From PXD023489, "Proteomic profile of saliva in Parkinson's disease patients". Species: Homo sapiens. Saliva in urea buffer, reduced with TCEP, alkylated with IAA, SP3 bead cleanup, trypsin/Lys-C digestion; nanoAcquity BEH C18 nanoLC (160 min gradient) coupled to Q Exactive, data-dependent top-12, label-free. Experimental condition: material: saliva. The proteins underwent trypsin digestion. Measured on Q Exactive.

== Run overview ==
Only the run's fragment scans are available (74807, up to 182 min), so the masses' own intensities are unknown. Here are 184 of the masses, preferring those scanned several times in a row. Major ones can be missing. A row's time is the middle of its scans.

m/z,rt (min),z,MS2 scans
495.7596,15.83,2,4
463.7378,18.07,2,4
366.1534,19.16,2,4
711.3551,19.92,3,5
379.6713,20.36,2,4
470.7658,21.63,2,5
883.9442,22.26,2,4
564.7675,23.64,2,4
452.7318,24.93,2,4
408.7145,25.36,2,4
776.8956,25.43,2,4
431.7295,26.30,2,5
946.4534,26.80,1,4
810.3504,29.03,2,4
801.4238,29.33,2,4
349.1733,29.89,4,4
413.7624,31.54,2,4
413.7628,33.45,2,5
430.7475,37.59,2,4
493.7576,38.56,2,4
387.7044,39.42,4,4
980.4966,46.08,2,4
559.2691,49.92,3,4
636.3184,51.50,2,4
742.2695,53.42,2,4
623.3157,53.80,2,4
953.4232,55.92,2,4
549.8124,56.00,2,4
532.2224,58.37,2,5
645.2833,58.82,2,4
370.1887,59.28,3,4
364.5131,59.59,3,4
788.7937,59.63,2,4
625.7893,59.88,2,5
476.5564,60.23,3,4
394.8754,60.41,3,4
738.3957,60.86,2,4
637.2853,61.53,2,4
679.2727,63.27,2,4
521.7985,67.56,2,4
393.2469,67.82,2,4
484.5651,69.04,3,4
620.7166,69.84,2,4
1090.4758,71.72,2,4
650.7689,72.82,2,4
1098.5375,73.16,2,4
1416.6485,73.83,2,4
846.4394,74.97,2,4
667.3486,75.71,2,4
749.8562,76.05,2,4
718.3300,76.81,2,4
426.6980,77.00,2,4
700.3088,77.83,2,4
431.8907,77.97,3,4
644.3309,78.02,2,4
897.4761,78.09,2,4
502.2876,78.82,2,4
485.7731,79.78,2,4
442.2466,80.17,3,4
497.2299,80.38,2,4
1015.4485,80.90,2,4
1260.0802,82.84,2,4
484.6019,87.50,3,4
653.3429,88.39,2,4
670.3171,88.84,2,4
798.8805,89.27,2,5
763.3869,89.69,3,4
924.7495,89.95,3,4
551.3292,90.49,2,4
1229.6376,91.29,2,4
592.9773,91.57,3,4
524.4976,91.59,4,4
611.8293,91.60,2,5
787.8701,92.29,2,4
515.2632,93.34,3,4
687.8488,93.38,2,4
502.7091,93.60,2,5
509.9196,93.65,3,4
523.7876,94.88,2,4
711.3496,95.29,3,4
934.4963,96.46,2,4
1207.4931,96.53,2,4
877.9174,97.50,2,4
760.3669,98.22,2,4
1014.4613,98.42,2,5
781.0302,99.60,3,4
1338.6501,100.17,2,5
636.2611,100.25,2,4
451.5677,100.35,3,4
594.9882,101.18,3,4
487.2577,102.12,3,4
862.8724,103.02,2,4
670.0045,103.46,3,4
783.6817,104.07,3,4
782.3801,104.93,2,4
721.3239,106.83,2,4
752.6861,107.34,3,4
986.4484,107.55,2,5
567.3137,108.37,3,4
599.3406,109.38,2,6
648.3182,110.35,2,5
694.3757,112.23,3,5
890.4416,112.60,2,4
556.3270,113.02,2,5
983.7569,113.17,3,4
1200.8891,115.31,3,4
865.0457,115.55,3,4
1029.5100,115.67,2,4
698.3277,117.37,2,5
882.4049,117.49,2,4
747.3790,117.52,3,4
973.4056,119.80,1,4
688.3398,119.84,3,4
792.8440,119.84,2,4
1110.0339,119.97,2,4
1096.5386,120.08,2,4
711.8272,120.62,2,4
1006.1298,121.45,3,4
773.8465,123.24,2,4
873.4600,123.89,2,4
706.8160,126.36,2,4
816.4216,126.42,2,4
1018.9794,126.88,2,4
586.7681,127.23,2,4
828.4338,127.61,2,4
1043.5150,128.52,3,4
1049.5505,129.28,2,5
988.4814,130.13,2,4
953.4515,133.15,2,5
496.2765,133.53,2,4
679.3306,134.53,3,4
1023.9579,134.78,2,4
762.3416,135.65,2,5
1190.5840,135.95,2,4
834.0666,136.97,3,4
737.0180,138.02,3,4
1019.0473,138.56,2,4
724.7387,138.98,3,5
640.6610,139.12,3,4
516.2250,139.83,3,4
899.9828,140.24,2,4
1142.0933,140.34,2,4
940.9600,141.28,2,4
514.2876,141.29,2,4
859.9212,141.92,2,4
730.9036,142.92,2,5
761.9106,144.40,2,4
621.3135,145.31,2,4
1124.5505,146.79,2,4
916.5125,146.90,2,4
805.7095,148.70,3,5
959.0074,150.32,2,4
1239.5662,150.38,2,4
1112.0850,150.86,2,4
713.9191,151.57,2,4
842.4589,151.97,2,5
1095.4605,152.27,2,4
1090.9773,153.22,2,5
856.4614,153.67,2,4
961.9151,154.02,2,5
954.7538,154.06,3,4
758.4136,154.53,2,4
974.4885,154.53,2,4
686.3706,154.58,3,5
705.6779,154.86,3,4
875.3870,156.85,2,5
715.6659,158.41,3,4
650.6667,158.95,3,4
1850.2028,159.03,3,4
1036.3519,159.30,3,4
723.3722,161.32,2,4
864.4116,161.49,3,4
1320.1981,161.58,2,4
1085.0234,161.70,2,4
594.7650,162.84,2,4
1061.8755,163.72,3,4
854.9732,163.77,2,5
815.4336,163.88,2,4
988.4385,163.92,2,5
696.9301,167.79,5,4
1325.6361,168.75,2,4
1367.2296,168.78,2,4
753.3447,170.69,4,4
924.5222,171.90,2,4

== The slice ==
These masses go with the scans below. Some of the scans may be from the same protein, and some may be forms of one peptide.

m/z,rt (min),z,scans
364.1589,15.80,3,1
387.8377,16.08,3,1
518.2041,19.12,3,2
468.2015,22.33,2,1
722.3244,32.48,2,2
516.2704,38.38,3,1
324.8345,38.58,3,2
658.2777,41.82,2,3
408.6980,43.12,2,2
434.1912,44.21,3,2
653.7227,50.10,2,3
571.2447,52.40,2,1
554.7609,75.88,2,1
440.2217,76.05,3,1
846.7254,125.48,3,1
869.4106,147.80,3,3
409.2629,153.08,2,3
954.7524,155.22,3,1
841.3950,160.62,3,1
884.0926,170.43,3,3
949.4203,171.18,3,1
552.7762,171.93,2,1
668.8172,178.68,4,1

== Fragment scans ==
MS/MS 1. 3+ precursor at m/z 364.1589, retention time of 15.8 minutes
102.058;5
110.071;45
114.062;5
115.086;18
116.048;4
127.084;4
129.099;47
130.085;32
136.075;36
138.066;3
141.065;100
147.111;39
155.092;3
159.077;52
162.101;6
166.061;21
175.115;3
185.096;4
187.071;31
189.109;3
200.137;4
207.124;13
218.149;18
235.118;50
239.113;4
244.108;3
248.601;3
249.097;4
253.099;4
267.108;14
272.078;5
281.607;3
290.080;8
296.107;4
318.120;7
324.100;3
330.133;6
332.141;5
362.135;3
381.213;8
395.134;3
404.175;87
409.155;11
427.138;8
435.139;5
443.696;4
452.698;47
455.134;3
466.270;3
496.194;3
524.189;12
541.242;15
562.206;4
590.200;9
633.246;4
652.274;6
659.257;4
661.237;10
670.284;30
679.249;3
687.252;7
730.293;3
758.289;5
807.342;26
Proposed sequence: ADPHEC(+57.02)YAK
Match probability: 99%
Source protein: Albumin (ALB, P02768)
Explained peaks:
102.058;5 unassigned
110.071;45 immonium H
114.062;5 unassigned
115.086;18 unassigned
116.048;4 unassigned
127.084;4 unassigned
129.099;47 unassigned
130.085;32 y1-NH3
136.075;36 immonium Y
138.066;3 unassigned
141.065;100 unassigned
147.111;39 y1
155.092;3 unassigned
159.077;52 a2
162.101;6 unassigned
166.061;21 unassigned
175.115;3 unassigned
185.096;4 unassigned
187.071;31 b2
189.109;3 unassigned
200.137;4 y2-H2O
207.124;13 internal PH-CO
218.149;18 y2
235.118;50 internal PH
239.113;4 internal HE-CO
244.108;3 unassigned
248.601;3 unassigned
249.097;4 internal HE-H2O
253.099;4 unassigned
267.108;14 internal HE
272.078;5 unassigned
281.607;3 unassigned
290.080;8 internal EC(+57.02)
296.107;4 internal C(+57.02)Y-CO
318.120;7 unassigned
324.100;3 internal C(+57.02)Y
330.133;6 unassigned
332.141;5 unassigned
362.135;3 unassigned
381.213;8 y3
395.134;3 internal C(+57.02)YA
404.175;87 y6 2+
409.155;11 unassigned
427.138;8 internal HEC(+57.02)
435.139;5 unassigned
443.696;4 y7-H2O 2+
452.698;47 y7 2+
455.134;3 unassigned
466.270;3 unassigned
496.194;3 unassigned
524.189;12 internal PHEC(+57.02)
541.242;15 y4
562.206;4 unassigned
590.200;9 internal HEC(+57.02)Y
633.246;4 unassigned
652.274;6 y5-H2O
659.257;4 unassigned
661.237;10 unassigned
670.284;30 y5
679.249;3 unassigned
687.252;7 internal PHEC(+57.02)Y
730.293;3 unassigned
758.289;5 internal PHEC(+57.02)YA
807.342;26 y6

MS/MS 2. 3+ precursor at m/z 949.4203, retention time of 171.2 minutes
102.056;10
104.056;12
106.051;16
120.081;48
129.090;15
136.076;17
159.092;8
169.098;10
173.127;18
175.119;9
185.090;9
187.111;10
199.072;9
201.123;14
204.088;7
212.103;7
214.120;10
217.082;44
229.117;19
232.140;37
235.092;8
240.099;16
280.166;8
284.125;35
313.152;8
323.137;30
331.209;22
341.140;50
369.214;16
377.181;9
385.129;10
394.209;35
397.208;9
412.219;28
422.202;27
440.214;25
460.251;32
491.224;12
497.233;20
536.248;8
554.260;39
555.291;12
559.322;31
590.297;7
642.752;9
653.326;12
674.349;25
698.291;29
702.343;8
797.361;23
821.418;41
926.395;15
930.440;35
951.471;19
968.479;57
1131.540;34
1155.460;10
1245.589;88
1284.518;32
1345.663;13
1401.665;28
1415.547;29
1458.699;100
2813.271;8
Proposed sequence: SHC(+57.02)IAEVENDEMPADLPSLAADFVES
Match probability: 90%
Source protein: Albumin (ALB, P02768)
Explained peaks:
102.056;10 immonium E
104.056;12 unassigned
106.051;16 y1
120.081;48 immonium F
129.090;15 unassigned
136.076;17 unassigned
159.092;8 unassigned
169.098;10 unassigned
173.127;18 unassigned
175.119;9 unassigned
185.090;9 unassigned
187.111;10 unassigned
199.072;9 unassigned
201.123;14 unassigned
204.088;7 unassigned
212.103;7 unassigned
214.120;10 unassigned
217.082;44 y2-H2O
229.117;19 unassigned
232.140;37 unassigned
235.092;8 y2
240.099;16 unassigned
280.166;8 unassigned
284.125;35 internal PAD
313.152;8 unassigned
323.137;30 unassigned
331.209;22 unassigned
341.140;50 unassigned
369.214;16 internal PSLA
377.181;9 unassigned
385.129;10 b3
394.209;35 unassigned
397.208;9 internal PADL
412.219;28 unassigned
422.202;27 unassigned
440.214;25 unassigned
460.251;32 unassigned
491.224;12 unassigned
497.233;20 unassigned
536.248;8 unassigned
554.260;39 unassigned
555.291;12 unassigned
559.322;31 unassigned
590.297;7 unassigned
642.752;9 b11 2+
653.326;12 unassigned
674.349;25 unassigned
698.291;29 b6
702.343;8 unassigned
797.361;23 b7
821.418;41 unassigned
926.395;15 b8
930.440;35 unassigned
951.471;19 unassigned
968.479;57 unassigned
1131.540;34 unassigned
1155.460;10 b10
1245.589;88 y12-H2O
1284.518;32 b11
1345.663;13 unassigned
1401.665;28 unassigned
1415.547;29 b12
1458.699;100 unassigned
2813.271;8 unassigned

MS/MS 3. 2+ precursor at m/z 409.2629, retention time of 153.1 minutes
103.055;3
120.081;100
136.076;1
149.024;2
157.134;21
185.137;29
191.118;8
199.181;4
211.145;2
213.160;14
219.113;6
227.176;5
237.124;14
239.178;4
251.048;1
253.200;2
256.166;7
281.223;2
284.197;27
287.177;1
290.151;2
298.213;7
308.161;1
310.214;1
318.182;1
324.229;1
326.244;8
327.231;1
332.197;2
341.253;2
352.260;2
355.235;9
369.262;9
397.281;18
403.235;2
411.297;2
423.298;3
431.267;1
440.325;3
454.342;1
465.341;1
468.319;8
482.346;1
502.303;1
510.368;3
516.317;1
Proposed sequence: ALVLIAFA
Match probability: 90%
Source protein: Albumin (ALB, P02768)
Explained peaks:
103.055;3 unassigned
120.081;100 immonium F
136.076;1 unassigned
149.024;2 unassigned
157.134;21 a2
185.137;29 unassigned
191.118;8 unassigned
199.181;4 internal LI-CO
211.145;2 unassigned
213.160;14 internal LV
219.113;6 y2-H2O
227.176;5 internal LI
237.124;14 y2
239.178;4 unassigned
251.048;1 unassigned
253.200;2 unassigned
256.166;7 unassigned
281.223;2 unassigned
284.197;27 b3
287.177;1 unassigned
290.151;2 y3-H2O
298.213;7 internal LIA
308.161;1 y3
310.214;1 unassigned
318.182;1 unassigned
324.229;1 unassigned
326.244;8 internal LVL
327.231;1 unassigned
332.197;2 internal IAF
341.253;2 unassigned
352.260;2 unassigned
355.235;9 unassigned
369.262;9 unassigned
397.281;18 b4
403.235;2 y4-H2O
411.297;2 unassigned
423.298;3 unassigned
431.267;1 unassigned
440.325;3 unassigned
454.342;1 unassigned
465.341;1 unassigned
468.319;8 unassigned
482.346;1 unassigned
502.303;1 unassigned
510.368;3 b5
516.317;1 unassigned

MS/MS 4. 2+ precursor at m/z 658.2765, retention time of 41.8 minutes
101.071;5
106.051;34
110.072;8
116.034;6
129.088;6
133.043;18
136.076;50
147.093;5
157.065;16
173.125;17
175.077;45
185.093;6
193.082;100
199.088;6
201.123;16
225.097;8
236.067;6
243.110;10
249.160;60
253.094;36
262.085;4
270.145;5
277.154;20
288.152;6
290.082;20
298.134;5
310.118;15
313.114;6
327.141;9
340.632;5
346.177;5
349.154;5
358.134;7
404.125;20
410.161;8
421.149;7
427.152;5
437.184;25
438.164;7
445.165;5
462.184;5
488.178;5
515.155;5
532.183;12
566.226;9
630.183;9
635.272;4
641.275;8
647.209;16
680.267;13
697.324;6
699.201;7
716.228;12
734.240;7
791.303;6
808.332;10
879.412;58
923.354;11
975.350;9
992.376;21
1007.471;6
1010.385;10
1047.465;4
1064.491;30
Proposed sequence: YIC(+57.02)ENQDSISS
Match probability: 99%
Source protein: Albumin (ALB, P02768)
Explained peaks:
101.071;5 immonium Q
106.051;34 y1
110.072;8 unassigned
116.034;6 unassigned
129.088;6 unassigned
133.043;18 immonium C(cam)
136.076;50 immonium Y
147.093;5 unassigned
157.065;16 unassigned
173.125;17 unassigned
175.077;45 unassigned
185.093;6 unassigned
193.082;100 y2
199.088;6 unassigned
201.123;16 internal SI
225.097;8 unassigned
236.067;6 unassigned
243.110;10 internal NQ
249.160;60 a2
253.094;36 unassigned
262.085;4 internal C(+57.02)E-CO
270.145;5 unassigned
277.154;20 b2
288.152;6 y3-H2O
290.082;20 internal C(+57.02)E
298.134;5 unassigned
310.118;15 unassigned
313.114;6 unassigned
327.141;9 unassigned
340.632;5 unassigned
346.177;5 unassigned
349.154;5 unassigned
358.134;7 internal NQD
404.125;20 internal C(+57.02)EN
410.161;8 unassigned
421.149;7 unassigned
427.152;5 unassigned
437.184;25 b3
438.164;7 unassigned
445.165;5 internal NQDS
462.184;5 unassigned
488.178;5 unassigned
515.155;5 unassigned
532.183;12 internal C(+57.02)ENQ
566.226;9 b4
630.183;9 unassigned
635.272;4 unassigned
641.275;8 unassigned
647.209;16 unassigned
680.267;13 b5
697.324;6 unassigned
699.201;7 unassigned
716.228;12 unassigned
734.240;7 unassigned
791.303;6 b6-NH3
808.332;10 b6
879.412;58 unassigned
923.354;11 b7
975.350;9 unassigned
992.376;21 b8-H2O
1007.471;6 unassigned
1010.385;10 b8
1047.465;4 unassigned
1064.491;30 unassigned

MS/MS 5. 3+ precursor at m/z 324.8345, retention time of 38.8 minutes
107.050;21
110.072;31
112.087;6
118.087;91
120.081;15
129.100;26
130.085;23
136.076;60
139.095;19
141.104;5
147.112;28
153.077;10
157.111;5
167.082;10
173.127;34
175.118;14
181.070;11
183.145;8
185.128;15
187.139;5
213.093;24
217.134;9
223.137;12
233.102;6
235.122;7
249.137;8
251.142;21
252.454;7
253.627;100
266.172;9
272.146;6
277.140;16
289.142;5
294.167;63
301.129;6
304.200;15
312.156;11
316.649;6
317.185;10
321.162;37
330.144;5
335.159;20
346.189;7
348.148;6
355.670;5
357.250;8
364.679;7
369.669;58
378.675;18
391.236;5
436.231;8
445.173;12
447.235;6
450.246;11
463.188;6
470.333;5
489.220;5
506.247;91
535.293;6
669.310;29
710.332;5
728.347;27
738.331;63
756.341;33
Proposed sequence: RHPDYSVV
Match probability: 98%
Source protein: Albumin (ALB, P02768)
Explained peaks:
107.050;21 unassigned
110.072;31 immonium H
112.087;6 immonium R-NH3
118.087;91 y1
120.081;15 unassigned
129.100;26 unassigned
130.085;23 unassigned
136.076;60 immonium Y
139.095;19 unassigned
141.104;5 unassigned
147.112;28 unassigned
153.077;10 unassigned
157.111;5 unassigned
167.082;10 unassigned
173.127;34 unassigned
175.118;14 unassigned
181.070;11 unassigned
183.145;8 unassigned
185.128;15 unassigned
187.139;5 unassigned
213.093;24 unassigned
217.134;9 unassigned
223.137;12 unassigned
233.102;6 unassigned
235.122;7 unassigned
249.137;8 unassigned
251.142;21 unassigned
252.454;7 unassigned
253.627;100 b4 2+
266.172;9 a2
272.146;6 unassigned
277.140;16 b2-NH3
289.142;5 unassigned
294.167;63 b2
301.129;6 unassigned
304.200;15 unassigned
312.156;11 unassigned
316.649;6 unassigned
317.185;10 unassigned
321.162;37 unassigned
330.144;5 unassigned
335.159;20 b5 2+
346.189;7 unassigned
348.148;6 unassigned
355.670;5 unassigned
357.250;8 unassigned
364.679;7 unassigned
369.669;58 b6-H2O 2+
378.675;18 b6 2+
391.236;5 unassigned
436.231;8 unassigned
445.173;12 unassigned
447.235;6 unassigned
450.246;11 unassigned
463.188;6 unassigned
470.333;5 unassigned
489.220;5 b4-NH3
506.247;91 b4
535.293;6 unassigned
669.310;29 b5
710.332;5 unassigned
728.347;27 a6
738.331;63 b6-H2O
756.341;33 b6

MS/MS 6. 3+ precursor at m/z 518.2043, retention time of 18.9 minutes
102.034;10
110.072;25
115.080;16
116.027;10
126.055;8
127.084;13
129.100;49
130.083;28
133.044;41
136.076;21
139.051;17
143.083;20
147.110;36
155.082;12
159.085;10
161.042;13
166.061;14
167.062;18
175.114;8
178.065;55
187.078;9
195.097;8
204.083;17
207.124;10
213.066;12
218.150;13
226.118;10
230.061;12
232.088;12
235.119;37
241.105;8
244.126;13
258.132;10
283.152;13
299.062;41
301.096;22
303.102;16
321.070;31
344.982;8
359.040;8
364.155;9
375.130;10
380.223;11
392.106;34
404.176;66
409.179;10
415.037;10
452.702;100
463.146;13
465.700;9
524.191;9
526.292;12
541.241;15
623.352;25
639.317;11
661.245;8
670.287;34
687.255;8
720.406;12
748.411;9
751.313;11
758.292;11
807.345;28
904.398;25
Compared with scan 1, this peptide measures about 462.14 Da heavier. Shared peaks include that scan's y1, y2, y4, y5, y6, y6 2+ and y7 2+.
Proposed sequence: C(+57.02)C(+57.02)AAADPHEC(+57.02)YAK
Match probability: 99%
Source protein: Albumin (ALB, P02768)
Explained peaks:
102.034;10 unassigned
110.072;25 immonium H
115.080;16 unassigned
116.027;10 unassigned
126.055;8 unassigned
127.084;13 unassigned
129.100;49 unassigned
130.083;28 unassigned
133.044;41 a1
136.076;21 immonium Y
139.051;17 unassigned
143.083;20 unassigned
147.110;36 y1
155.082;12 unassigned
159.085;10 unassigned
161.042;13 unassigned
166.061;14 unassigned
167.062;18 unassigned
175.114;8 unassigned
178.065;55 unassigned
187.078;9 unassigned
195.097;8 unassigned
204.083;17 unassigned
207.124;10 unassigned
213.066;12 unassigned
218.150;13 y2
226.118;10 unassigned
230.061;12 unassigned
232.088;12 unassigned
235.119;37 unassigned
241.105;8 unassigned
244.126;13 unassigned
258.132;10 unassigned
283.152;13 unassigned
299.062;41 unassigned
301.096;22 unassigned
303.102;16 unassigned
321.070;31 b2
344.982;8 unassigned
359.040;8 unassigned
364.155;9 unassigned
375.130;10 unassigned
380.223;11 unassigned
392.106;34 b3
404.176;66 y6 2+
409.179;10 unassigned
415.037;10 unassigned
452.702;100 y7 2+
463.146;13 b4
465.700;9 unassigned
524.191;9 internal PHEC(+57.02)
526.292;12 unassigned
541.241;15 y4
623.352;25 unassigned
639.317;11 unassigned
661.245;8 unassigned
670.287;34 y5
687.255;8 internal PHEC(+57.02)Y
720.406;12 unassigned
748.411;9 unassigned
751.313;11 unassigned
758.292;11 internal PHEC(+57.02)YA
807.345;28 y6
904.398;25 y7

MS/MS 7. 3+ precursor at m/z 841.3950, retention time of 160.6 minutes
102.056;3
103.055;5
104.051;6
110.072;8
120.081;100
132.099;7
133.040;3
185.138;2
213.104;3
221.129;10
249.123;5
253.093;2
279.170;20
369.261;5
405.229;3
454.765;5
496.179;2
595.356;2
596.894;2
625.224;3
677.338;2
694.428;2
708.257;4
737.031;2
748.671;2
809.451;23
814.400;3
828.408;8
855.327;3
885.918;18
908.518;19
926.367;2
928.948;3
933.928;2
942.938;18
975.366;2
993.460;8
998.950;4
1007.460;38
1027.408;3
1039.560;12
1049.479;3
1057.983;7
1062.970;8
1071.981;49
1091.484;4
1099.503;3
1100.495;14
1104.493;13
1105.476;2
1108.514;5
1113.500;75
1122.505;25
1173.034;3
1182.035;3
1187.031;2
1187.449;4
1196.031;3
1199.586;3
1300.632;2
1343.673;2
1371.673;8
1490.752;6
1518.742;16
Proposed sequence: LVRPEVDVMC(+57.02)TAFHDNEETFL
Match probability: 99%
Source protein: Albumin (ALB, P02768)
Explained peaks:
102.056;3 immonium E
103.055;5 unassigned
104.051;6 immonium M
110.072;8 immonium H
120.081;100 immonium F
132.099;7 y1
133.040;3 unassigned
185.138;2 unassigned
213.104;3 unassigned
221.129;10 internal TF-CO
249.123;5 internal TF
253.093;2 internal HD
279.170;20 y2
369.261;5 b3
405.229;3 b7 2+
454.765;5 b8 2+
496.179;2 internal HDNE
595.356;2 b5
596.894;2 unassigned
625.224;3 unassigned
677.338;2 b12-H2O 2+
694.428;2 b6
708.257;4 unassigned
737.031;2 unassigned
748.671;2 unassigned
809.451;23 b7
814.400;3 unassigned
828.408;8 b14 2+
855.327;3 unassigned
885.918;18 b15 2+
908.518;19 b8
926.367;2 unassigned
928.948;3 unassigned
933.928;2 b16-H2O 2+
942.938;18 b16 2+
975.366;2 unassigned
993.460;8 unassigned
998.950;4 b17-NH3 2+
1007.460;38 b17 2+
1027.408;3 unassigned
1039.560;12 b9
1049.479;3 unassigned
1057.983;7 unassigned
1062.970;8 b18-H2O 2+
1071.981;49 b18 2+
1091.484;4 unassigned
1099.503;3 unassigned
1100.495;14 unassigned
1104.493;13 unassigned
1105.476;2 unassigned
1108.514;5 unassigned
1113.500;75 b19-H2O 2+
1122.505;25 b19 2+
1173.034;3 unassigned
1182.035;3 unassigned
1187.031;2 b20-H2O 2+
1187.449;4 unassigned
1196.031;3 b20 2+
1199.586;3 b10
1300.632;2 b11
1343.673;2 a12
1371.673;8 b12
1490.752;6 a13
1518.742;16 b13

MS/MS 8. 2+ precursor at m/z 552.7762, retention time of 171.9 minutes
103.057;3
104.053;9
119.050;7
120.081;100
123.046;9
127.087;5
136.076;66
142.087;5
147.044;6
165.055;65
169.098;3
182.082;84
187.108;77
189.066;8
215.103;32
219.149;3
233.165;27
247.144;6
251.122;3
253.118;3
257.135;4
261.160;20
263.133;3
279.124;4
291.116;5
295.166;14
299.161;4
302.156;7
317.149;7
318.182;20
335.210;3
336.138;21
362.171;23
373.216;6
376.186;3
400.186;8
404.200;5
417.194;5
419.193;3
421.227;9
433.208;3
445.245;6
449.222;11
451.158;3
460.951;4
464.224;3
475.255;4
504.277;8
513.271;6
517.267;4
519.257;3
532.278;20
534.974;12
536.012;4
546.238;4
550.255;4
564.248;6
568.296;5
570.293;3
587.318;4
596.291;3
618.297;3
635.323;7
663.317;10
Proposed sequence: DVFLGMFLY
Match probability: 99%
Source protein: Albumin (ALB, P02768)
Explained peaks:
103.057;3 unassigned
104.053;9 immonium M
119.050;7 unassigned
120.081;100 immonium F
123.046;9 unassigned
127.087;5 unassigned
136.076;66 immonium Y
142.087;5 unassigned
147.044;6 unassigned
165.055;65 unassigned
169.098;3 unassigned
182.082;84 y1
187.108;77 a2
189.066;8 unassigned
215.103;32 b2
219.149;3 internal VF-CO
233.165;27 internal FL-CO
247.144;6 internal VF
251.122;3 unassigned
253.118;3 unassigned
257.135;4 unassigned
261.160;20 internal FL
263.133;3 unassigned
279.124;4 unassigned
291.116;5 unassigned
295.166;14 y2
299.161;4 unassigned
302.156;7 internal LGM
317.149;7 unassigned
318.182;20 internal FLG
335.210;3 unassigned
336.138;21 internal GMF
362.171;23 b3
373.216;6 unassigned
376.186;3 unassigned
400.186;8 unassigned
404.200;5 unassigned
417.194;5 unassigned
419.193;3 unassigned
421.227;9 unassigned
433.208;3 unassigned
445.245;6 unassigned
449.222;11 internal FLGM
451.158;3 unassigned
460.951;4 unassigned
464.224;3 unassigned
475.255;4 b4
504.277;8 unassigned
513.271;6 unassigned
517.267;4 unassigned
519.257;3 unassigned
532.278;20 b5
534.974;12 unassigned
536.012;4 unassigned
546.238;4 unassigned
550.255;4 unassigned
564.248;6 unassigned
568.296;5 unassigned
570.293;3 unassigned
587.318;4 unassigned
596.291;3 unassigned
618.297;3 unassigned
635.323;7 a6
663.317;10 b6

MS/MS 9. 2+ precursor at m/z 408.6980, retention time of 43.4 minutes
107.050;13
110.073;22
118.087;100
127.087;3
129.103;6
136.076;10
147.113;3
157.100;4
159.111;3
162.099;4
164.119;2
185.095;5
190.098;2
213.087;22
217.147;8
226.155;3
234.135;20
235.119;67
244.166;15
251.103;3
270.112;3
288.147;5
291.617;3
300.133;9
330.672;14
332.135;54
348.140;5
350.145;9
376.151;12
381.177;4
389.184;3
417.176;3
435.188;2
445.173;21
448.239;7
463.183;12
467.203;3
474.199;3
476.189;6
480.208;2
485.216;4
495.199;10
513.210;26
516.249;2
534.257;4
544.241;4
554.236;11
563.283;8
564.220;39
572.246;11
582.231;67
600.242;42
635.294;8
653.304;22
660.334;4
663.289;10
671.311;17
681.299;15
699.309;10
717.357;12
Compared with scan 5, this peptide measures about 156.10 Da lighter. The peaks in common include that scan's y1. Moved by the same mass: scan 5's b4 to 350.145 (b3 here), b5 to 513.210 (b4 here), b6 to 600.242 (b5 here).
Proposed sequence: HPDYSVV
Match probability: 95%
Source protein: Albumin (ALB, P02768)
Explained peaks:
107.050;13 unassigned
110.073;22 immonium H
118.087;100 y1
127.087;3 unassigned
129.103;6 unassigned
136.076;10 immonium Y
147.113;3 unassigned
157.100;4 unassigned
159.111;3 unassigned
162.099;4 unassigned
164.119;2 unassigned
185.095;5 unassigned
190.098;2 unassigned
213.087;22 internal PD
217.147;8 unassigned
226.155;3 unassigned
234.135;20 unassigned
235.119;67 b2
244.166;15 unassigned
251.103;3 internal YS
270.112;3 unassigned
288.147;5 unassigned
291.617;3 b5-H2O 2+
300.133;9 unassigned
330.672;14 unassigned
332.135;54 b3-H2O
348.140;5 unassigned
350.145;9 b3
376.151;12 internal PDY
381.177;4 unassigned
389.184;3 unassigned
417.176;3 unassigned
435.188;2 unassigned
445.173;21 unassigned
448.239;7 unassigned
463.183;12 internal PDYS
467.203;3 unassigned
474.199;3 unassigned
476.189;6 unassigned
480.208;2 unassigned
485.216;4 a4
495.199;10 b4-H2O
513.210;26 b4
516.249;2 unassigned
534.257;4 unassigned
544.241;4 unassigned
554.236;11 unassigned
563.283;8 unassigned
564.220;39 unassigned
572.246;11 a5
582.231;67 b5-H2O
600.242;42 b5
635.294;8 unassigned
653.304;22 unassigned
660.334;4 unassigned
663.289;10 unassigned
671.311;17 a6
681.299;15 b6-H2O
699.309;10 b6
717.357;12 unassigned

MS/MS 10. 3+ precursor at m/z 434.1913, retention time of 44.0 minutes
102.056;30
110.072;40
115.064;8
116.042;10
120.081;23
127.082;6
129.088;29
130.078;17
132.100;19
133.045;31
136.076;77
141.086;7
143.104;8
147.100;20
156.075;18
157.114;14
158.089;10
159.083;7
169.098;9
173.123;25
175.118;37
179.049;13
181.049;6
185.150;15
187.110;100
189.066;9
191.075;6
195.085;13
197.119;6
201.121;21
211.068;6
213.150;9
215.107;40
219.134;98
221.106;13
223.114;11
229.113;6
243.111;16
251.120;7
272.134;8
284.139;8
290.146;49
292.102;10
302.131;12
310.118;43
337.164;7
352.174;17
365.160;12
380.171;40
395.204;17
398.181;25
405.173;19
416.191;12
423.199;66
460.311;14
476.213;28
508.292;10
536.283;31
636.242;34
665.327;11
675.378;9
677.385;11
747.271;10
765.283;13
Proposed sequence: HGDLLEC(+57.02)ADDR
Match probability: 99%
Source protein: Albumin (ALB, P02768)
Explained peaks:
102.056;30 immonium E
110.072;40 immonium H
115.064;8 unassigned
116.042;10 unassigned
120.081;23 unassigned
127.082;6 unassigned
129.088;29 unassigned
130.078;17 unassigned
132.100;19 unassigned
133.045;31 unassigned
136.076;77 unassigned
141.086;7 unassigned
143.104;8 unassigned
147.100;20 unassigned
156.075;18 unassigned
157.114;14 unassigned
158.089;10 unassigned
159.083;7 unassigned
169.098;9 unassigned
173.123;25 unassigned
175.118;37 y1
179.049;13 unassigned
181.049;6 unassigned
185.150;15 unassigned
187.110;100 unassigned
189.066;9 unassigned
191.075;6 unassigned
195.085;13 unassigned
197.119;6 unassigned
201.121;21 unassigned
211.068;6 unassigned
213.150;9 unassigned
215.107;40 unassigned
219.134;98 unassigned
221.106;13 unassigned
223.114;11 unassigned
229.113;6 unassigned
243.111;16 unassigned
251.120;7 unassigned
272.134;8 y2-H2O
284.139;8 unassigned
290.146;49 y2
292.102;10 b3-H2O
302.131;12 unassigned
310.118;43 b3
337.164;7 unassigned
352.174;17 unassigned
365.160;12 unassigned
380.171;40 unassigned
395.204;17 a4
398.181;25 unassigned
405.173;19 y3
416.191;12 unassigned
423.199;66 b4
460.311;14 unassigned
476.213;28 y4
508.292;10 a5
536.283;31 b5
636.242;34 y5
665.327;11 b6
675.378;9 unassigned
677.385;11 unassigned
747.271;10 y6-H2O
765.283;13 y6

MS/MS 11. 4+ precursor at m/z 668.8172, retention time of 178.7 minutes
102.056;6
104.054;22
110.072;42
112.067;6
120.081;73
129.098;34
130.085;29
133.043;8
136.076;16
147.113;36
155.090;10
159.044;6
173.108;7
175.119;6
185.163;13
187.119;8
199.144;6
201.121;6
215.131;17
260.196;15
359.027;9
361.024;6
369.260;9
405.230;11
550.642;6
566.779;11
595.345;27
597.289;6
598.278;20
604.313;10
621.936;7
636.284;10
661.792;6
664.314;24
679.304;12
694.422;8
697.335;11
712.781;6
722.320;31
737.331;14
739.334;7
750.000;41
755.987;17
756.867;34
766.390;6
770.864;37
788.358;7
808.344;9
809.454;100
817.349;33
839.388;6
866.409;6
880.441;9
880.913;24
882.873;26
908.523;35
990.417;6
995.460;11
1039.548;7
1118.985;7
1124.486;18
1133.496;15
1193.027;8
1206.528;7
Proposed sequence: unknown

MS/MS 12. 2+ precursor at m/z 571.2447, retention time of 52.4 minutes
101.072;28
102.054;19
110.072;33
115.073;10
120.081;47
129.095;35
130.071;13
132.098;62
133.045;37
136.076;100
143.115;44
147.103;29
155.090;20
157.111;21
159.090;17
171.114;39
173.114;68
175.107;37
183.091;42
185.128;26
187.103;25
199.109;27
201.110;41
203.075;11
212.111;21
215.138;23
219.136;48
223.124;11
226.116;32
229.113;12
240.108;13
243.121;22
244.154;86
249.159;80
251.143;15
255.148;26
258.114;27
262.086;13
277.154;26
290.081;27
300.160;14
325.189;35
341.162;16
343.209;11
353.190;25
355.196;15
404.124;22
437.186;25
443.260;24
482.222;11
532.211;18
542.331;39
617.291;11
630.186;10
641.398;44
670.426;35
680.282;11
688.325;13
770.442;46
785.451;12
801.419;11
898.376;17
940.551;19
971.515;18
Against scan 4, the neutral mass is about 174.06 Da lighter. The peaks in common include that scan's b2, b3 and b5.
Proposed sequence: YIC(+57.02)ENQDSI
Match probability: 50%
Alternative assignments: something unlisted (50%)
Source protein: Albumin (ALB, P02768), if the peptide is right
Explained peaks:
101.072;28 immonium Q
102.054;19 immonium E
110.072;33 unassigned
115.073;10 unassigned
120.081;47 unassigned
129.095;35 unassigned
130.071;13 unassigned
132.098;62 unassigned
133.045;37 immonium C(cam)
136.076;100 immonium Y
143.115;44 unassigned
147.103;29 unassigned
155.090;20 unassigned
157.111;21 unassigned
159.090;17 unassigned
171.114;39 unassigned
173.114;68 unassigned
175.107;37 unassigned
183.091;42 unassigned
185.128;26 unassigned
187.103;25 unassigned
199.109;27 unassigned
201.110;41 unassigned
203.075;11 unassigned
212.111;21 unassigned
215.138;23 unassigned
219.136;48 y2
223.124;11 unassigned
226.116;32 unassigned
229.113;12 unassigned
240.108;13 unassigned
243.121;22 unassigned
244.154;86 unassigned
249.159;80 a2
251.143;15 unassigned
255.148;26 unassigned
258.114;27 unassigned
262.086;13 unassigned
277.154;26 b2
290.081;27 unassigned
300.160;14 unassigned
325.189;35 unassigned
341.162;16 unassigned
343.209;11 unassigned
353.190;25 unassigned
355.196;15 unassigned
404.124;22 unassigned
437.186;25 b3
443.260;24 unassigned
482.222;11 unassigned
532.211;18 unassigned
542.331;39 unassigned
617.291;11 unassigned
630.186;10 unassigned
641.398;44 unassigned
670.426;35 unassigned
680.282;11 b5
688.325;13 unassigned
770.442;46 unassigned
785.451;12 unassigned
801.419;11 unassigned
898.376;17 unassigned
940.551;19 unassigned
971.515;18 unassigned

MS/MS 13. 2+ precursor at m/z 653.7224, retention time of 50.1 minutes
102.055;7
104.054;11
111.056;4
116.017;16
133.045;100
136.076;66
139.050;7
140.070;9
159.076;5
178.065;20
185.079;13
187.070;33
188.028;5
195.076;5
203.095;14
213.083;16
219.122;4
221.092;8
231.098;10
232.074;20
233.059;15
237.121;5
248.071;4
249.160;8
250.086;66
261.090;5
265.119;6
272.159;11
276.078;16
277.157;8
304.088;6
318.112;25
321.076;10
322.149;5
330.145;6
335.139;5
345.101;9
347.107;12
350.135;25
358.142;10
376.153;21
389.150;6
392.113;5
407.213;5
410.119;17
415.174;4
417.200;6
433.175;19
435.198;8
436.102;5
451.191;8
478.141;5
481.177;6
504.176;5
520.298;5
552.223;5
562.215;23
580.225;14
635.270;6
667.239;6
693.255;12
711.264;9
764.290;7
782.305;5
Proposed sequence: ETYGEMADC(+57.02)C(+57.02)A
Match probability: 99%
Source protein: Albumin (ALB, P02768)
Explained peaks:
102.055;7 a1
104.054;11 immonium M
111.056;4 unassigned
116.017;16 unassigned
133.045;100 unassigned
136.076;66 immonium Y
139.050;7 unassigned
140.070;9 unassigned
159.076;5 unassigned
178.065;20 unassigned
185.079;13 unassigned
187.070;33 unassigned
188.028;5 unassigned
195.076;5 unassigned
203.095;14 unassigned
213.083;16 unassigned
219.122;4 unassigned
221.092;8 unassigned
231.098;10 b2
232.074;20 y2-H2O
233.059;15 unassigned
237.121;5 unassigned
248.071;4 unassigned
249.160;8 unassigned
250.086;66 y2
261.090;5 unassigned
265.119;6 unassigned
272.159;11 unassigned
276.078;16 unassigned
277.157;8 unassigned
304.088;6 unassigned
318.112;25 internal GEM
321.076;10 unassigned
322.149;5 unassigned
330.145;6 unassigned
335.139;5 unassigned
345.101;9 unassigned
347.107;12 unassigned
350.135;25 internal YGE
358.142;10 unassigned
376.153;21 b3-H2O
389.150;6 internal GEMA
392.113;5 unassigned
407.213;5 unassigned
410.119;17 y3
415.174;4 unassigned
417.200;6 unassigned
433.175;19 b4-H2O
435.198;8 unassigned
436.102;5 unassigned
451.191;8 unassigned
478.141;5 internal MADC(+57.02)
481.177;6 internal YGEM
504.176;5 unassigned
520.298;5 unassigned
552.223;5 unassigned
562.215;23 b5-H2O
580.225;14 b5
635.270;6 unassigned
667.239;6 unassigned
693.255;12 b6-H2O
711.264;9 b6
764.290;7 b7-H2O
782.305;5 b7

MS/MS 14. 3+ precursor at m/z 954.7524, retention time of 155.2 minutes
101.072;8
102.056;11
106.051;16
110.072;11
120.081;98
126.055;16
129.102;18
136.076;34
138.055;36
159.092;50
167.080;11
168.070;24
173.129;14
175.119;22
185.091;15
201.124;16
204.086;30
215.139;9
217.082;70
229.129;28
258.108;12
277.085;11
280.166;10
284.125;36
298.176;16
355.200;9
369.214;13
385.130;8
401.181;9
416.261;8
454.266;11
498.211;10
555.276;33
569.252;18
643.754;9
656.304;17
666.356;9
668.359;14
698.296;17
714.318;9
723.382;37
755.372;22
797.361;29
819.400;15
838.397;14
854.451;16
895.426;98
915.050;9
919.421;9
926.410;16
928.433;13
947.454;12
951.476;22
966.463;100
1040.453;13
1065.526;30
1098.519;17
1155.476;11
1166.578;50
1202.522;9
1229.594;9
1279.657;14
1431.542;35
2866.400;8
Relative to scan 2, this peptide measures about 16.00 Da heavier. Shared peaks include scan 2's b3, b6, b7, b8, b10 and y1. Shifted by that mass: scan 2's b12 to 1431.542.
Proposed sequence: SHC(+57.02)IAEVENDEM(+15.99)PADLPSLAADFVES
Match probability: 90%
Source protein: Albumin (ALB, P02768)
Explained peaks:
101.072;8 unassigned
102.056;11 immonium E
106.051;16 y1
110.072;11 immonium H
120.081;98 immonium F
126.055;16 unassigned
129.102;18 unassigned
136.076;34 unassigned
138.055;36 unassigned
159.092;50 unassigned
167.080;11 unassigned
168.070;24 unassigned
173.129;14 unassigned
175.119;22 unassigned
185.091;15 unassigned
201.124;16 unassigned
204.086;30 unassigned
215.139;9 unassigned
217.082;70 y2-H2O
229.129;28 unassigned
258.108;12 internal AAD
277.085;11 unassigned
280.166;10 internal LPS-H2O
284.125;36 internal PAD
298.176;16 internal LPS
355.200;9 unassigned
369.214;13 internal PSLA
385.130;8 b3
401.181;9 unassigned
416.261;8 unassigned
454.266;11 unassigned
498.211;10 b4
555.276;33 internal PSLAAD
569.252;18 b5
643.754;9 unassigned
656.304;17 unassigned
666.356;9 unassigned
668.359;14 unassigned
698.296;17 b6
714.318;9 unassigned
723.382;37 unassigned
755.372;22 unassigned
797.361;29 b7
819.400;15 unassigned
838.397;14 unassigned
854.451;16 unassigned
895.426;98 unassigned
915.050;9 unassigned
919.421;9 unassigned
926.410;16 b8
928.433;13 unassigned
947.454;12 unassigned
951.476;22 unassigned
966.463;100 unassigned
1040.453;13 b9
1065.526;30 unassigned
1098.519;17 unassigned
1155.476;11 b10
1166.578;50 unassigned
1202.522;9 unassigned
1229.594;9 unassigned
1279.657;14 unassigned
1431.542;35 b12
2866.400;8 unassigned

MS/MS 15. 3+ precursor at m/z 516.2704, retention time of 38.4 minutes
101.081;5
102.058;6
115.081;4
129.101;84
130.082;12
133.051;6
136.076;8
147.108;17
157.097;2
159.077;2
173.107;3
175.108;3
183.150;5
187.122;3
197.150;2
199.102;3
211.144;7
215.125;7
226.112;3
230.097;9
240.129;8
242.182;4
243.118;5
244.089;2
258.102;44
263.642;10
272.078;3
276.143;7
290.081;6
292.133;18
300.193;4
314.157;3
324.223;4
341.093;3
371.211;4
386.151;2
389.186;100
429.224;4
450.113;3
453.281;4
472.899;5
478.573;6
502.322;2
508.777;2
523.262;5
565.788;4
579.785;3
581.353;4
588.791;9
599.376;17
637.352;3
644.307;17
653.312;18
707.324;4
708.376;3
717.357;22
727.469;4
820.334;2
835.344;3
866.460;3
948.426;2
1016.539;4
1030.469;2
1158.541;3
Proposed sequence: LKEC(+57.02)C(+57.02)EKPLLEK
Match probability: 99%
Source protein: Albumin (ALB, P02768)
Explained peaks:
101.081;5 unassigned
102.058;6 unassigned
115.081;4 unassigned
129.101;84 y1-H2O
130.082;12 unassigned
133.051;6 unassigned
136.076;8 unassigned
147.108;17 unassigned
157.097;2 unassigned
159.077;2 unassigned
173.107;3 unassigned
175.108;3 unassigned
183.150;5 unassigned
187.122;3 unassigned
197.150;2 unassigned
199.102;3 unassigned
211.144;7 unassigned
215.125;7 unassigned
226.112;3 unassigned
230.097;9 unassigned
240.129;8 unassigned
242.182;4 b2
243.118;5 unassigned
244.089;2 unassigned
258.102;44 unassigned
263.642;10 unassigned
272.078;3 unassigned
276.143;7 unassigned
290.081;6 unassigned
292.133;18 unassigned
300.193;4 y5 2+
314.157;3 unassigned
324.223;4 unassigned
341.093;3 unassigned
371.211;4 unassigned
386.151;2 unassigned
389.186;100 unassigned
429.224;4 unassigned
450.113;3 unassigned
453.281;4 unassigned
472.899;5 unassigned
478.573;6 y11 3+
502.322;2 y4
508.777;2 y8 2+
523.262;5 unassigned
565.788;4 unassigned
579.785;3 b9 2+
581.353;4 unassigned
588.791;9 y9 2+
599.376;17 y5
637.352;3 unassigned
644.307;17 y10-H2O 2+
653.312;18 y10 2+
707.324;4 unassigned
708.376;3 unassigned
717.357;22 y11 2+
727.469;4 y6
820.334;2 b6
835.344;3 unassigned
866.460;3 unassigned
948.426;2 b7
1016.539;4 y8
1030.469;2 unassigned
1158.541;3 unassigned

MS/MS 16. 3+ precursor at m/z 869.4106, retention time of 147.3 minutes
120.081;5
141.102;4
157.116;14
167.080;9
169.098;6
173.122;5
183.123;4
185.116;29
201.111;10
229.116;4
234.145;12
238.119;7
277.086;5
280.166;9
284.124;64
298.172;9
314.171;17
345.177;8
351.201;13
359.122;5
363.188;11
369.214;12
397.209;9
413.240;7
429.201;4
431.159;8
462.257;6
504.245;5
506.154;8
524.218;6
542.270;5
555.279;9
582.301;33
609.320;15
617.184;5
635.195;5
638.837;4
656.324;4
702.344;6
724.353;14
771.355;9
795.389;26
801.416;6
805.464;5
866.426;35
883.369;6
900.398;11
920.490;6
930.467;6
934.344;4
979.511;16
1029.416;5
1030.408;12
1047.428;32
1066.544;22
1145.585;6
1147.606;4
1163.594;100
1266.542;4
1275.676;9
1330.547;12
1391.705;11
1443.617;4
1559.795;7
Proposed sequence: IAEVENDEM(+15.99)PADLPSLAADFVESK
Match probability: 99%
Source protein: Albumin (ALB, P02768)
Explained peaks:
120.081;5 immonium F
141.102;4 internal PA-CO
157.116;14 unassigned
167.080;9 unassigned
169.098;6 internal PA
173.122;5 unassigned
183.123;4 unassigned
185.116;29 unassigned
201.111;10 unassigned
229.116;4 unassigned
234.145;12 y2
238.119;7 unassigned
277.086;5 internal EM(+15.99)
280.166;9 unassigned
284.124;64 internal PAD
298.172;9 unassigned
314.171;17 b3
345.177;8 y3-H2O
351.201;13 unassigned
359.122;5 internal END
363.188;11 y3
369.214;12 internal PSLA
397.209;9 internal PADL
413.240;7 b4
429.201;4 internal AEVE
431.159;8 internal M(+15.99)PAD
462.257;6 y4
504.245;5 unassigned
506.154;8 internal NDEM(+15.99)
524.218;6 unassigned
542.270;5 unassigned
555.279;9 internal PSLAAD
582.301;33 y11 2+
609.320;15 y5
617.184;5 unassigned
635.195;5 unassigned
638.837;4 y12 2+
656.324;4 b6
702.344;6 unassigned
724.353;14 y6
771.355;9 b7
795.389;26 y7
801.416;6 unassigned
805.464;5 unassigned
866.426;35 y8
883.369;6 b8-NH3
900.398;11 b8
920.490;6 unassigned
930.467;6 unassigned
934.344;4 unassigned
979.511;16 y9
1029.416;5 b9-H2O
1030.408;12 b9-NH3
1047.428;32 b9
1066.544;22 y10
1145.585;6 y11-H2O
1147.606;4 unassigned
1163.594;100 y11
1266.542;4 b12-CH4SO
1275.676;9 unassigned
1330.547;12 b12
1391.705;11 y13
1443.617;4 unassigned
1559.795;7 y15

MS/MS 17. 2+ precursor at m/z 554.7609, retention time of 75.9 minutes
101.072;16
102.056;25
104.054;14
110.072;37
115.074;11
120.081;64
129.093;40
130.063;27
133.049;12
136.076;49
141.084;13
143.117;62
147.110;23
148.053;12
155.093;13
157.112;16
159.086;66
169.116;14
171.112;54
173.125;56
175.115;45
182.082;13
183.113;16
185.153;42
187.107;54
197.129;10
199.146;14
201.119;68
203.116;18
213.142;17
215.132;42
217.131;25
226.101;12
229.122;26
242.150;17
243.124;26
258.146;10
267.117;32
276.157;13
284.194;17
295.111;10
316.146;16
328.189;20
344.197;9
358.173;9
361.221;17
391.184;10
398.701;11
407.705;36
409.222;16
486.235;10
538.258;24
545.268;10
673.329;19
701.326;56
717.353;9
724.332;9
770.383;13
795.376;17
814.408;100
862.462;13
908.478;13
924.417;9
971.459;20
Proposed sequence: M(+15.99)FLYEYAR
Match probability: 98%
Source protein: Albumin (ALB, P02768)
Explained peaks:
101.072;16 unassigned
102.056;25 immonium E
104.054;14 immonium M
110.072;37 unassigned
115.074;11 unassigned
120.081;64 immonium F
129.093;40 unassigned
130.063;27 unassigned
133.049;12 unassigned
136.076;49 immonium Y
141.084;13 unassigned
143.117;62 unassigned
147.110;23 unassigned
148.053;12 unassigned
155.093;13 unassigned
157.112;16 unassigned
159.086;66 unassigned
169.116;14 unassigned
171.112;54 unassigned
173.125;56 unassigned
175.115;45 unassigned
182.082;13 unassigned
183.113;16 unassigned
185.153;42 unassigned
187.107;54 unassigned
197.129;10 unassigned
199.146;14 unassigned
201.119;68 unassigned
203.116;18 unassigned
213.142;17 unassigned
215.132;42 unassigned
217.131;25 unassigned
226.101;12 unassigned
229.122;26 unassigned
242.150;17 unassigned
243.124;26 unassigned
258.146;10 unassigned
267.117;32 a2
276.157;13 unassigned
284.194;17 unassigned
295.111;10 b2
316.146;16 unassigned
328.189;20 unassigned
344.197;9 b3-CH4SO
358.173;9 unassigned
361.221;17 unassigned
391.184;10 unassigned
398.701;11 y6-H2O 2+
407.705;36 y6 2+
409.222;16 y3
486.235;10 unassigned
538.258;24 y4
545.268;10 unassigned
673.329;19 unassigned
701.326;56 y5
717.353;9 unassigned
724.332;9 unassigned
770.383;13 unassigned
795.376;17 unassigned
814.408;100 y6
862.462;13 unassigned
908.478;13 unassigned
924.417;9 unassigned
971.459;20 unassigned

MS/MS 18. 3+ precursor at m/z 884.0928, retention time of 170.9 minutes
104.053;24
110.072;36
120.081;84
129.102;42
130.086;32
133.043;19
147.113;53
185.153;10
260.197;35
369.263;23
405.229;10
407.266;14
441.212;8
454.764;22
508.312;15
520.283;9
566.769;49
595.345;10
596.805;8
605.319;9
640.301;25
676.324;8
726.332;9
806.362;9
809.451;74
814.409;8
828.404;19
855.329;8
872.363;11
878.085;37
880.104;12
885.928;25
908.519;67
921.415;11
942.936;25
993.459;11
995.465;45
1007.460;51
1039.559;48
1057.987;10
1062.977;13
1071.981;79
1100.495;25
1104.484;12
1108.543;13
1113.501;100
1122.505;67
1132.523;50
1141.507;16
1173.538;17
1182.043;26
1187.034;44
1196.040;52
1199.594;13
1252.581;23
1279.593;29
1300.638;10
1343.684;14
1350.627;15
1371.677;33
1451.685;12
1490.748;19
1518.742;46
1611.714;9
Against scan 7, the neutral mass is about 128.09 Da heavier. Shared peaks include that scan's b12, b13, b14 2+, b16 2+, b17 2+, b18 2+, b19 2+ and b20 2+. Moved by the same mass: that scan's y1 to 260.197 (y2 here), y2 to 407.266 (y3 here).
Proposed sequence: LVRPEVDVMC(+57.02)TAFHDNEETFLK
Match probability: 99%
Source protein: Albumin (ALB, P02768)
Explained peaks:
104.053;24 immonium M
110.072;36 immonium H
120.081;84 immonium F
129.102;42 y1-H2O
130.086;32 y1-NH3
133.043;19 immonium C(cam)
147.113;53 y1
185.153;10 unassigned
260.197;35 y2
369.263;23 b3
405.229;10 b7 2+
407.266;14 y3
441.212;8 unassigned
454.764;22 b8 2+
508.312;15 y4
520.283;9 b9 2+
566.769;49 y9 2+
595.345;10 unassigned
596.805;8 unassigned
605.319;9 unassigned
640.301;25 y10 2+
676.324;8 unassigned
726.332;9 unassigned
806.362;9 y13 2+
809.451;74 b7
814.409;8 unassigned
828.404;19 b14 2+
855.329;8 unassigned
872.363;11 unassigned
878.085;37 precursor-H2O 3+
880.104;12 unassigned
885.928;25 unassigned
908.519;67 b8
921.415;11 y15 2+
942.936;25 b16 2+
993.459;11 unassigned
995.465;45 y8
1007.460;51 b17 2+
1039.559;48 b9
1057.987;10 unassigned
1062.977;13 b18-H2O 2+
1071.981;79 b18 2+
1100.495;25 unassigned
1104.484;12 unassigned
1108.543;13 unassigned
1113.501;100 b19-H2O 2+
1122.505;67 b19 2+
1132.523;50 y9
1141.507;16 y19 2+
1173.538;17 unassigned
1182.043;26 unassigned
1187.034;44 b20-H2O 2+
1196.040;52 b20 2+
1199.594;13 b10
1252.581;23 b21 2+
1279.593;29 y10
1300.638;10 b11
1343.684;14 a12
1350.627;15 y11
1371.677;33 b12
1451.685;12 y12
1490.748;19 a13
1518.742;46 b13
1611.714;9 y13

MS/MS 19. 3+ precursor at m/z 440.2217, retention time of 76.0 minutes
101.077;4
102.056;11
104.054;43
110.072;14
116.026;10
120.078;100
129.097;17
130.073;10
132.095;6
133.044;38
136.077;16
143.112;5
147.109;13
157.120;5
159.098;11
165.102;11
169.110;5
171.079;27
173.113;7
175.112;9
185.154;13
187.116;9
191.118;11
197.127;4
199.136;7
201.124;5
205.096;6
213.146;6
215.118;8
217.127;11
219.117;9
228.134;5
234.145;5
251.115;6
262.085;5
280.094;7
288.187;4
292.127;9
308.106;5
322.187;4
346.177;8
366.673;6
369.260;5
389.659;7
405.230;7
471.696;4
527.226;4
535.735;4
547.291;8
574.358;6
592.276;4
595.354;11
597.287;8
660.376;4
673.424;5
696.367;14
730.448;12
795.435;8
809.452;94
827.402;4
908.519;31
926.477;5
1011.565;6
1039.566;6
Compared with scan 7, the neutral mass is about 1203.52 Da lighter. The peaks in common include scan 7's b3, b5, b7, b7 2+, b8 and b9.
Proposed sequence: LVRPEVDVMC(+57.02)T
Match probability: 98%
Source protein: Albumin (ALB, P02768)
Explained peaks:
101.077;4 unassigned
102.056;11 y1-H2O
104.054;43 immonium M
110.072;14 unassigned
116.026;10 unassigned
120.078;100 unassigned
129.097;17 unassigned
130.073;10 unassigned
132.095;6 unassigned
133.044;38 immonium C(cam)
136.077;16 unassigned
143.112;5 unassigned
147.109;13 unassigned
157.120;5 unassigned
159.098;11 unassigned
165.102;11 unassigned
169.110;5 unassigned
171.079;27 unassigned
173.113;7 unassigned
175.112;9 unassigned
185.154;13 unassigned
187.116;9 unassigned
191.118;11 unassigned
197.127;4 unassigned
199.136;7 unassigned
201.124;5 unassigned
205.096;6 unassigned
213.146;6 unassigned
215.118;8 unassigned
217.127;11 unassigned
219.117;9 unassigned
228.134;5 unassigned
234.145;5 unassigned
251.115;6 unassigned
262.085;5 y2-H2O
280.094;7 y2
288.187;4 unassigned
292.127;9 unassigned
308.106;5 unassigned
322.187;4 unassigned
346.177;8 unassigned
366.673;6 unassigned
369.260;5 b3
389.659;7 unassigned
405.230;7 b7 2+
471.696;4 unassigned
527.226;4 unassigned
535.735;4 unassigned
547.291;8 unassigned
574.358;6 unassigned
592.276;4 unassigned
595.354;11 b5
597.287;8 unassigned
660.376;4 unassigned
673.424;5 unassigned
696.367;14 unassigned
730.448;12 unassigned
795.435;8 unassigned
809.452;94 b7
827.402;4 unassigned
908.519;31 b8
926.477;5 unassigned
1011.565;6 a9
1039.566;6 b9

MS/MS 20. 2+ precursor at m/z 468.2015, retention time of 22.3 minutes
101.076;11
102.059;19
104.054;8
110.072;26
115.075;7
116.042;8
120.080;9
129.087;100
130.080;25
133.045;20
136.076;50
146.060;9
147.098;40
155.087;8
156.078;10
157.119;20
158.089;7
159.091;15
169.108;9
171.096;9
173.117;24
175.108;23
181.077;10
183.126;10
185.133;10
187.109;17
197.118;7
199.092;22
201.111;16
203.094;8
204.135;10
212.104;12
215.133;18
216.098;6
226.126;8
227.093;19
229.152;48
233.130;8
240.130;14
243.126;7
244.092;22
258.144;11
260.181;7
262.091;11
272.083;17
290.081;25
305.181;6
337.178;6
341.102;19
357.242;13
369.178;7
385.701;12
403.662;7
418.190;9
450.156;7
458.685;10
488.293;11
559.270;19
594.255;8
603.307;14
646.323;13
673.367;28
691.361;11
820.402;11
Proposed sequence: no peptide assigned

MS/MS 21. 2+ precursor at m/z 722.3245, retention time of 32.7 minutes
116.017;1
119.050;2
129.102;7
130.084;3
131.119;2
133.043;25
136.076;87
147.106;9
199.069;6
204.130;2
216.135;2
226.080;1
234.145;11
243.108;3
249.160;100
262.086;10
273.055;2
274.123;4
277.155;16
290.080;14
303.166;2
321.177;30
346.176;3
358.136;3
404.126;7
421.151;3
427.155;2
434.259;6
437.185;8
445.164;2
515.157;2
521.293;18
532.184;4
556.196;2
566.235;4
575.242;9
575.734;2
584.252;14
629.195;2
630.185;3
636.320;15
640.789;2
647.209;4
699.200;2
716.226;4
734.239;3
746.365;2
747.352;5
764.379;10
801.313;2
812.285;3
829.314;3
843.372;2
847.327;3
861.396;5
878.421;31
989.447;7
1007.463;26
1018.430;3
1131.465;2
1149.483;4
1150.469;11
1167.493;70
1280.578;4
Relative to scan 4, this peptide measures about 128.10 Da heavier. Recurring here: that scan's b2 and b3. Moved by the same mass: that scan's y1 to 234.145 (y2 here), y2 to 321.177 (y3 here).
Proposed sequence: YIC(+57.02)ENQDSISSK
Match probability: 99%
Source protein: Albumin (ALB, P02768)
Explained peaks:
116.017;1 unassigned
119.050;2 unassigned
129.102;7 y1-H2O
130.084;3 y1-NH3
131.119;2 unassigned
133.043;25 immonium C(cam)
136.076;87 immonium Y
147.106;9 unassigned
199.069;6 unassigned
204.130;2 unassigned
216.135;2 y2-H2O
226.080;1 unassigned
234.145;11 y2
243.108;3 internal NQ
249.160;100 a2
262.086;10 internal C(+57.02)E-CO
273.055;2 unassigned
274.123;4 internal IC(+57.02)
277.155;16 b2
290.080;14 internal C(+57.02)E
303.166;2 y3-H2O
321.177;30 y3
346.176;3 unassigned
358.136;3 internal NQD
404.126;7 internal C(+57.02)EN
421.151;3 unassigned
427.155;2 unassigned
434.259;6 y4
437.185;8 b3
445.164;2 internal NQDS
515.157;2 unassigned
521.293;18 y5
532.184;4 internal C(+57.02)ENQ
556.196;2 unassigned
566.235;4 unassigned
575.242;9 y10-H2O 2+
575.734;2 y10-NH3 2+
584.252;14 y10 2+
629.195;2 unassigned
630.185;3 unassigned
636.320;15 y6
640.789;2 y11 2+
647.209;4 unassigned
699.200;2 unassigned
716.226;4 unassigned
734.239;3 unassigned
746.365;2 y7-H2O
747.352;5 y7-NH3
764.379;10 y7
801.313;2 unassigned
812.285;3 unassigned
829.314;3 unassigned
843.372;2 unassigned
847.327;3 unassigned
861.396;5 y8-NH3
878.421;31 y8
989.447;7 y9-H2O
1007.463;26 y9
1018.430;3 unassigned
1131.465;2 unassigned
1149.483;4 y10-H2O
1150.469;11 y10-NH3
1167.493;70 y10
1280.578;4 y11

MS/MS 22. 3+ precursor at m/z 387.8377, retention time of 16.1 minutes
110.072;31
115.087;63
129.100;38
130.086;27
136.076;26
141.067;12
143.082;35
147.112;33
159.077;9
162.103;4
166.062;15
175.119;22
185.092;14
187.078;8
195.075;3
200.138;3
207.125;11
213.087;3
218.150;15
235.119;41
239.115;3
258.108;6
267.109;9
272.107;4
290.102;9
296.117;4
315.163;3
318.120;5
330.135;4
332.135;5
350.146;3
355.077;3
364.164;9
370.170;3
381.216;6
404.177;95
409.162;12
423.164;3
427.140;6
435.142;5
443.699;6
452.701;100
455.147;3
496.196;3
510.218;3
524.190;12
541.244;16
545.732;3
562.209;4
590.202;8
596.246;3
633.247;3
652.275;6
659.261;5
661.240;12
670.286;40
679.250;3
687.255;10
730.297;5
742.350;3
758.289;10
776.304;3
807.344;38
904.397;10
Compared with scan 1, this peptide measures about 71.04 Da heavier. Recurring here: scan 1's y1, y2, y3, y4, y5, y6, y6 2+ and y7 2+. Shifted by that mass: that scan's b2 to 258.108 (b3 here).
Proposed sequence: AADPHEC(+57.02)YAK
Match probability: 99%
Source protein: Albumin (ALB, P02768)
Explained peaks:
110.072;31 immonium H
115.087;63 a2
129.100;38 unassigned
130.086;27 y1-NH3
136.076;26 immonium Y
141.067;12 unassigned
143.082;35 b2
147.112;33 y1
159.077;9 unassigned
162.103;4 unassigned
166.062;15 unassigned
175.119;22 unassigned
185.092;14 internal DP-CO
187.078;8 unassigned
195.075;3 unassigned
200.138;3 y2-H2O
207.125;11 internal PH-CO
213.087;3 internal DP
218.150;15 y2
235.119;41 internal PH
239.115;3 internal HE-CO
258.108;6 b3
267.109;9 internal HE
272.107;4 unassigned
290.102;9 unassigned
296.117;4 unassigned
315.163;3 unassigned
318.120;5 unassigned
330.135;4 unassigned
332.135;5 unassigned
350.146;3 internal DPH
355.077;3 unassigned
364.164;9 internal PHE
370.170;3 unassigned
381.216;6 y3
404.177;95 y6 2+
409.162;12 unassigned
423.164;3 unassigned
427.140;6 internal HEC(+57.02)
435.142;5 unassigned
443.699;6 y7-H2O 2+
452.701;100 y7 2+
455.147;3 unassigned
496.196;3 unassigned
510.218;3 y8 2+
524.190;12 internal PHEC(+57.02)
541.244;16 y4
545.732;3 y9 2+
562.209;4 unassigned
590.202;8 internal HEC(+57.02)Y
596.246;3 unassigned
633.247;3 unassigned
652.275;6 y5-H2O
659.261;5 unassigned
661.240;12 unassigned
670.286;40 y5
679.250;3 unassigned
687.255;10 internal PHEC(+57.02)Y
730.297;5 unassigned
742.350;3 unassigned
758.289;10 internal PHEC(+57.02)YA
776.304;3 unassigned
807.344;38 y6
904.397;10 y7

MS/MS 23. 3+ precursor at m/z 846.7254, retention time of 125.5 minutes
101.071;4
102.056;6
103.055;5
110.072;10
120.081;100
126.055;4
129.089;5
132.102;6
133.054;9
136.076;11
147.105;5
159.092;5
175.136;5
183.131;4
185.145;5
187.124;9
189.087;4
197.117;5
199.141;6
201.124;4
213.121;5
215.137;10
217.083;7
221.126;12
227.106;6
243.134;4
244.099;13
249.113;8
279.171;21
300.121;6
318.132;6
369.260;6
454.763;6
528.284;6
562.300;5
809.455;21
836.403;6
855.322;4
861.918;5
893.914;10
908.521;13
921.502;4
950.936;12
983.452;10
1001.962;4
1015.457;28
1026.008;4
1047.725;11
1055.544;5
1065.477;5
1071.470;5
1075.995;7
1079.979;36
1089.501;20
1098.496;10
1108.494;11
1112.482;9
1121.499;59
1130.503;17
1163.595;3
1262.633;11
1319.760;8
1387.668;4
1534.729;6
Relative to scan 7, this peptide measures about 15.99 Da heavier. Shared peaks include scan 7's b3, b7, b8, b8 2+, y1 and y2. Shifted by that mass, divided by the ion's charge: that scan's b9 to 1055.544, b12 to 1387.668, b13 to 1534.729, b14 2+ to 836.403, b15 2+ to 893.914.
Proposed sequence: LVRPEVDVM(+15.99)C(+57.02)TAFHDNEETFL
Match probability: 99%
Source protein: Albumin (ALB, P02768)
Explained peaks:
101.071;4 unassigned
102.056;6 immonium E
103.055;5 unassigned
110.072;10 immonium H
120.081;100 immonium F
126.055;4 unassigned
129.089;5 unassigned
132.102;6 y1
133.054;9 unassigned
136.076;11 unassigned
147.105;5 unassigned
159.092;5 unassigned
175.136;5 unassigned
183.131;4 unassigned
185.145;5 unassigned
187.124;9 unassigned
189.087;4 unassigned
197.117;5 unassigned
199.141;6 unassigned
201.124;4 unassigned
213.121;5 unassigned
215.137;10 unassigned
217.083;7 unassigned
221.126;12 unassigned
227.106;6 unassigned
243.134;4 unassigned
244.099;13 unassigned
249.113;8 unassigned
279.171;21 y2
300.121;6 unassigned
318.132;6 unassigned
369.260;6 b3
454.763;6 b8 2+
528.284;6 b9 2+
562.300;5 unassigned
809.455;21 b7
836.403;6 b14 2+
855.322;4 unassigned
861.918;5 unassigned
893.914;10 b15 2+
908.521;13 b8
921.502;4 unassigned
950.936;12 b16 2+
983.452;10 unassigned
1001.962;4 unassigned
1015.457;28 b17 2+
1026.008;4 unassigned
1047.725;11 unassigned
1055.544;5 b9
1065.477;5 unassigned
1071.470;5 b18-NH3 2+
1075.995;7 unassigned
1079.979;36 b18 2+
1089.501;20 unassigned
1098.496;10 unassigned
1108.494;11 unassigned
1112.482;9 unassigned
1121.499;59 b19-H2O 2+
1130.503;17 b19 2+
1163.595;3 unassigned
1262.633;11 unassigned
1319.760;8 unassigned
1387.668;4 b12
1534.729;6 b13

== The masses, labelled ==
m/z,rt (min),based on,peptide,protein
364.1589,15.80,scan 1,ADPHEC(+57.02)YAK,ALB
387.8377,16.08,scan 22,AADPHEC(+57.02)YAK,ALB
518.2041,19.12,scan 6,C(+57.02)C(+57.02)AAADPHEC(+57.02)YAK,ALB
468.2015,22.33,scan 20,not assigned,-
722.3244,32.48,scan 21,YIC(+57.02)ENQDSISSK,ALB
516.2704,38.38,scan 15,LKEC(+57.02)C(+57.02)EKPLLEK,ALB
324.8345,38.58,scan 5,RHPDYSVV,ALB
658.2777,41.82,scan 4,YIC(+57.02)ENQDSISS,ALB
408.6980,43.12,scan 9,HPDYSVV,ALB
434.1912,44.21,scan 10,HGDLLEC(+57.02)ADDR,ALB
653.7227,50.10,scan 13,ETYGEMADC(+57.02)C(+57.02)A,ALB
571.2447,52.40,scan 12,YIC(+57.02)ENQDSI (uncertain),"ALB, if the peptide is right"
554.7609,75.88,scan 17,M(+15.99)FLYEYAR,ALB
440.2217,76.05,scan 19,LVRPEVDVMC(+57.02)T,ALB
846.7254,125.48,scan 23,LVRPEVDVM(+15.99)C(+57.02)TAFHDNEETFL,ALB
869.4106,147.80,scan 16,IAEVENDEM(+15.99)PADLPSLAADFVESK,ALB
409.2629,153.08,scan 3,ALVLIAFA,ALB
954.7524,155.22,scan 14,SHC(+57.02)IAEVENDEM(+15.99)PADLPSLAADFVES,ALB
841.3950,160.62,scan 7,LVRPEVDVMC(+57.02)TAFHDNEETFL,ALB
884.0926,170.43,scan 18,LVRPEVDVMC(+57.02)TAFHDNEETFLK,ALB
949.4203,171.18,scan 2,SHC(+57.02)IAEVENDEMPADLPSLAADFVES,ALB
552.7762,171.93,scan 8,DVFLGMFLY,ALB
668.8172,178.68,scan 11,not assigned,-

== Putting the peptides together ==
- Scans 1, 2, 3, 4, 5, 6, 7, 8, 9, 10, 13, 14, 15, 16, 17, 18, 19, 21, 22 and 23: 18 peptides of Albumin (ALB, P02768). These scans cover residues 45-52, 106-116, 139-160, 271-281, 287-337, 348-368 and 384-396 of its 609 residues. Scan 12 may belong here too.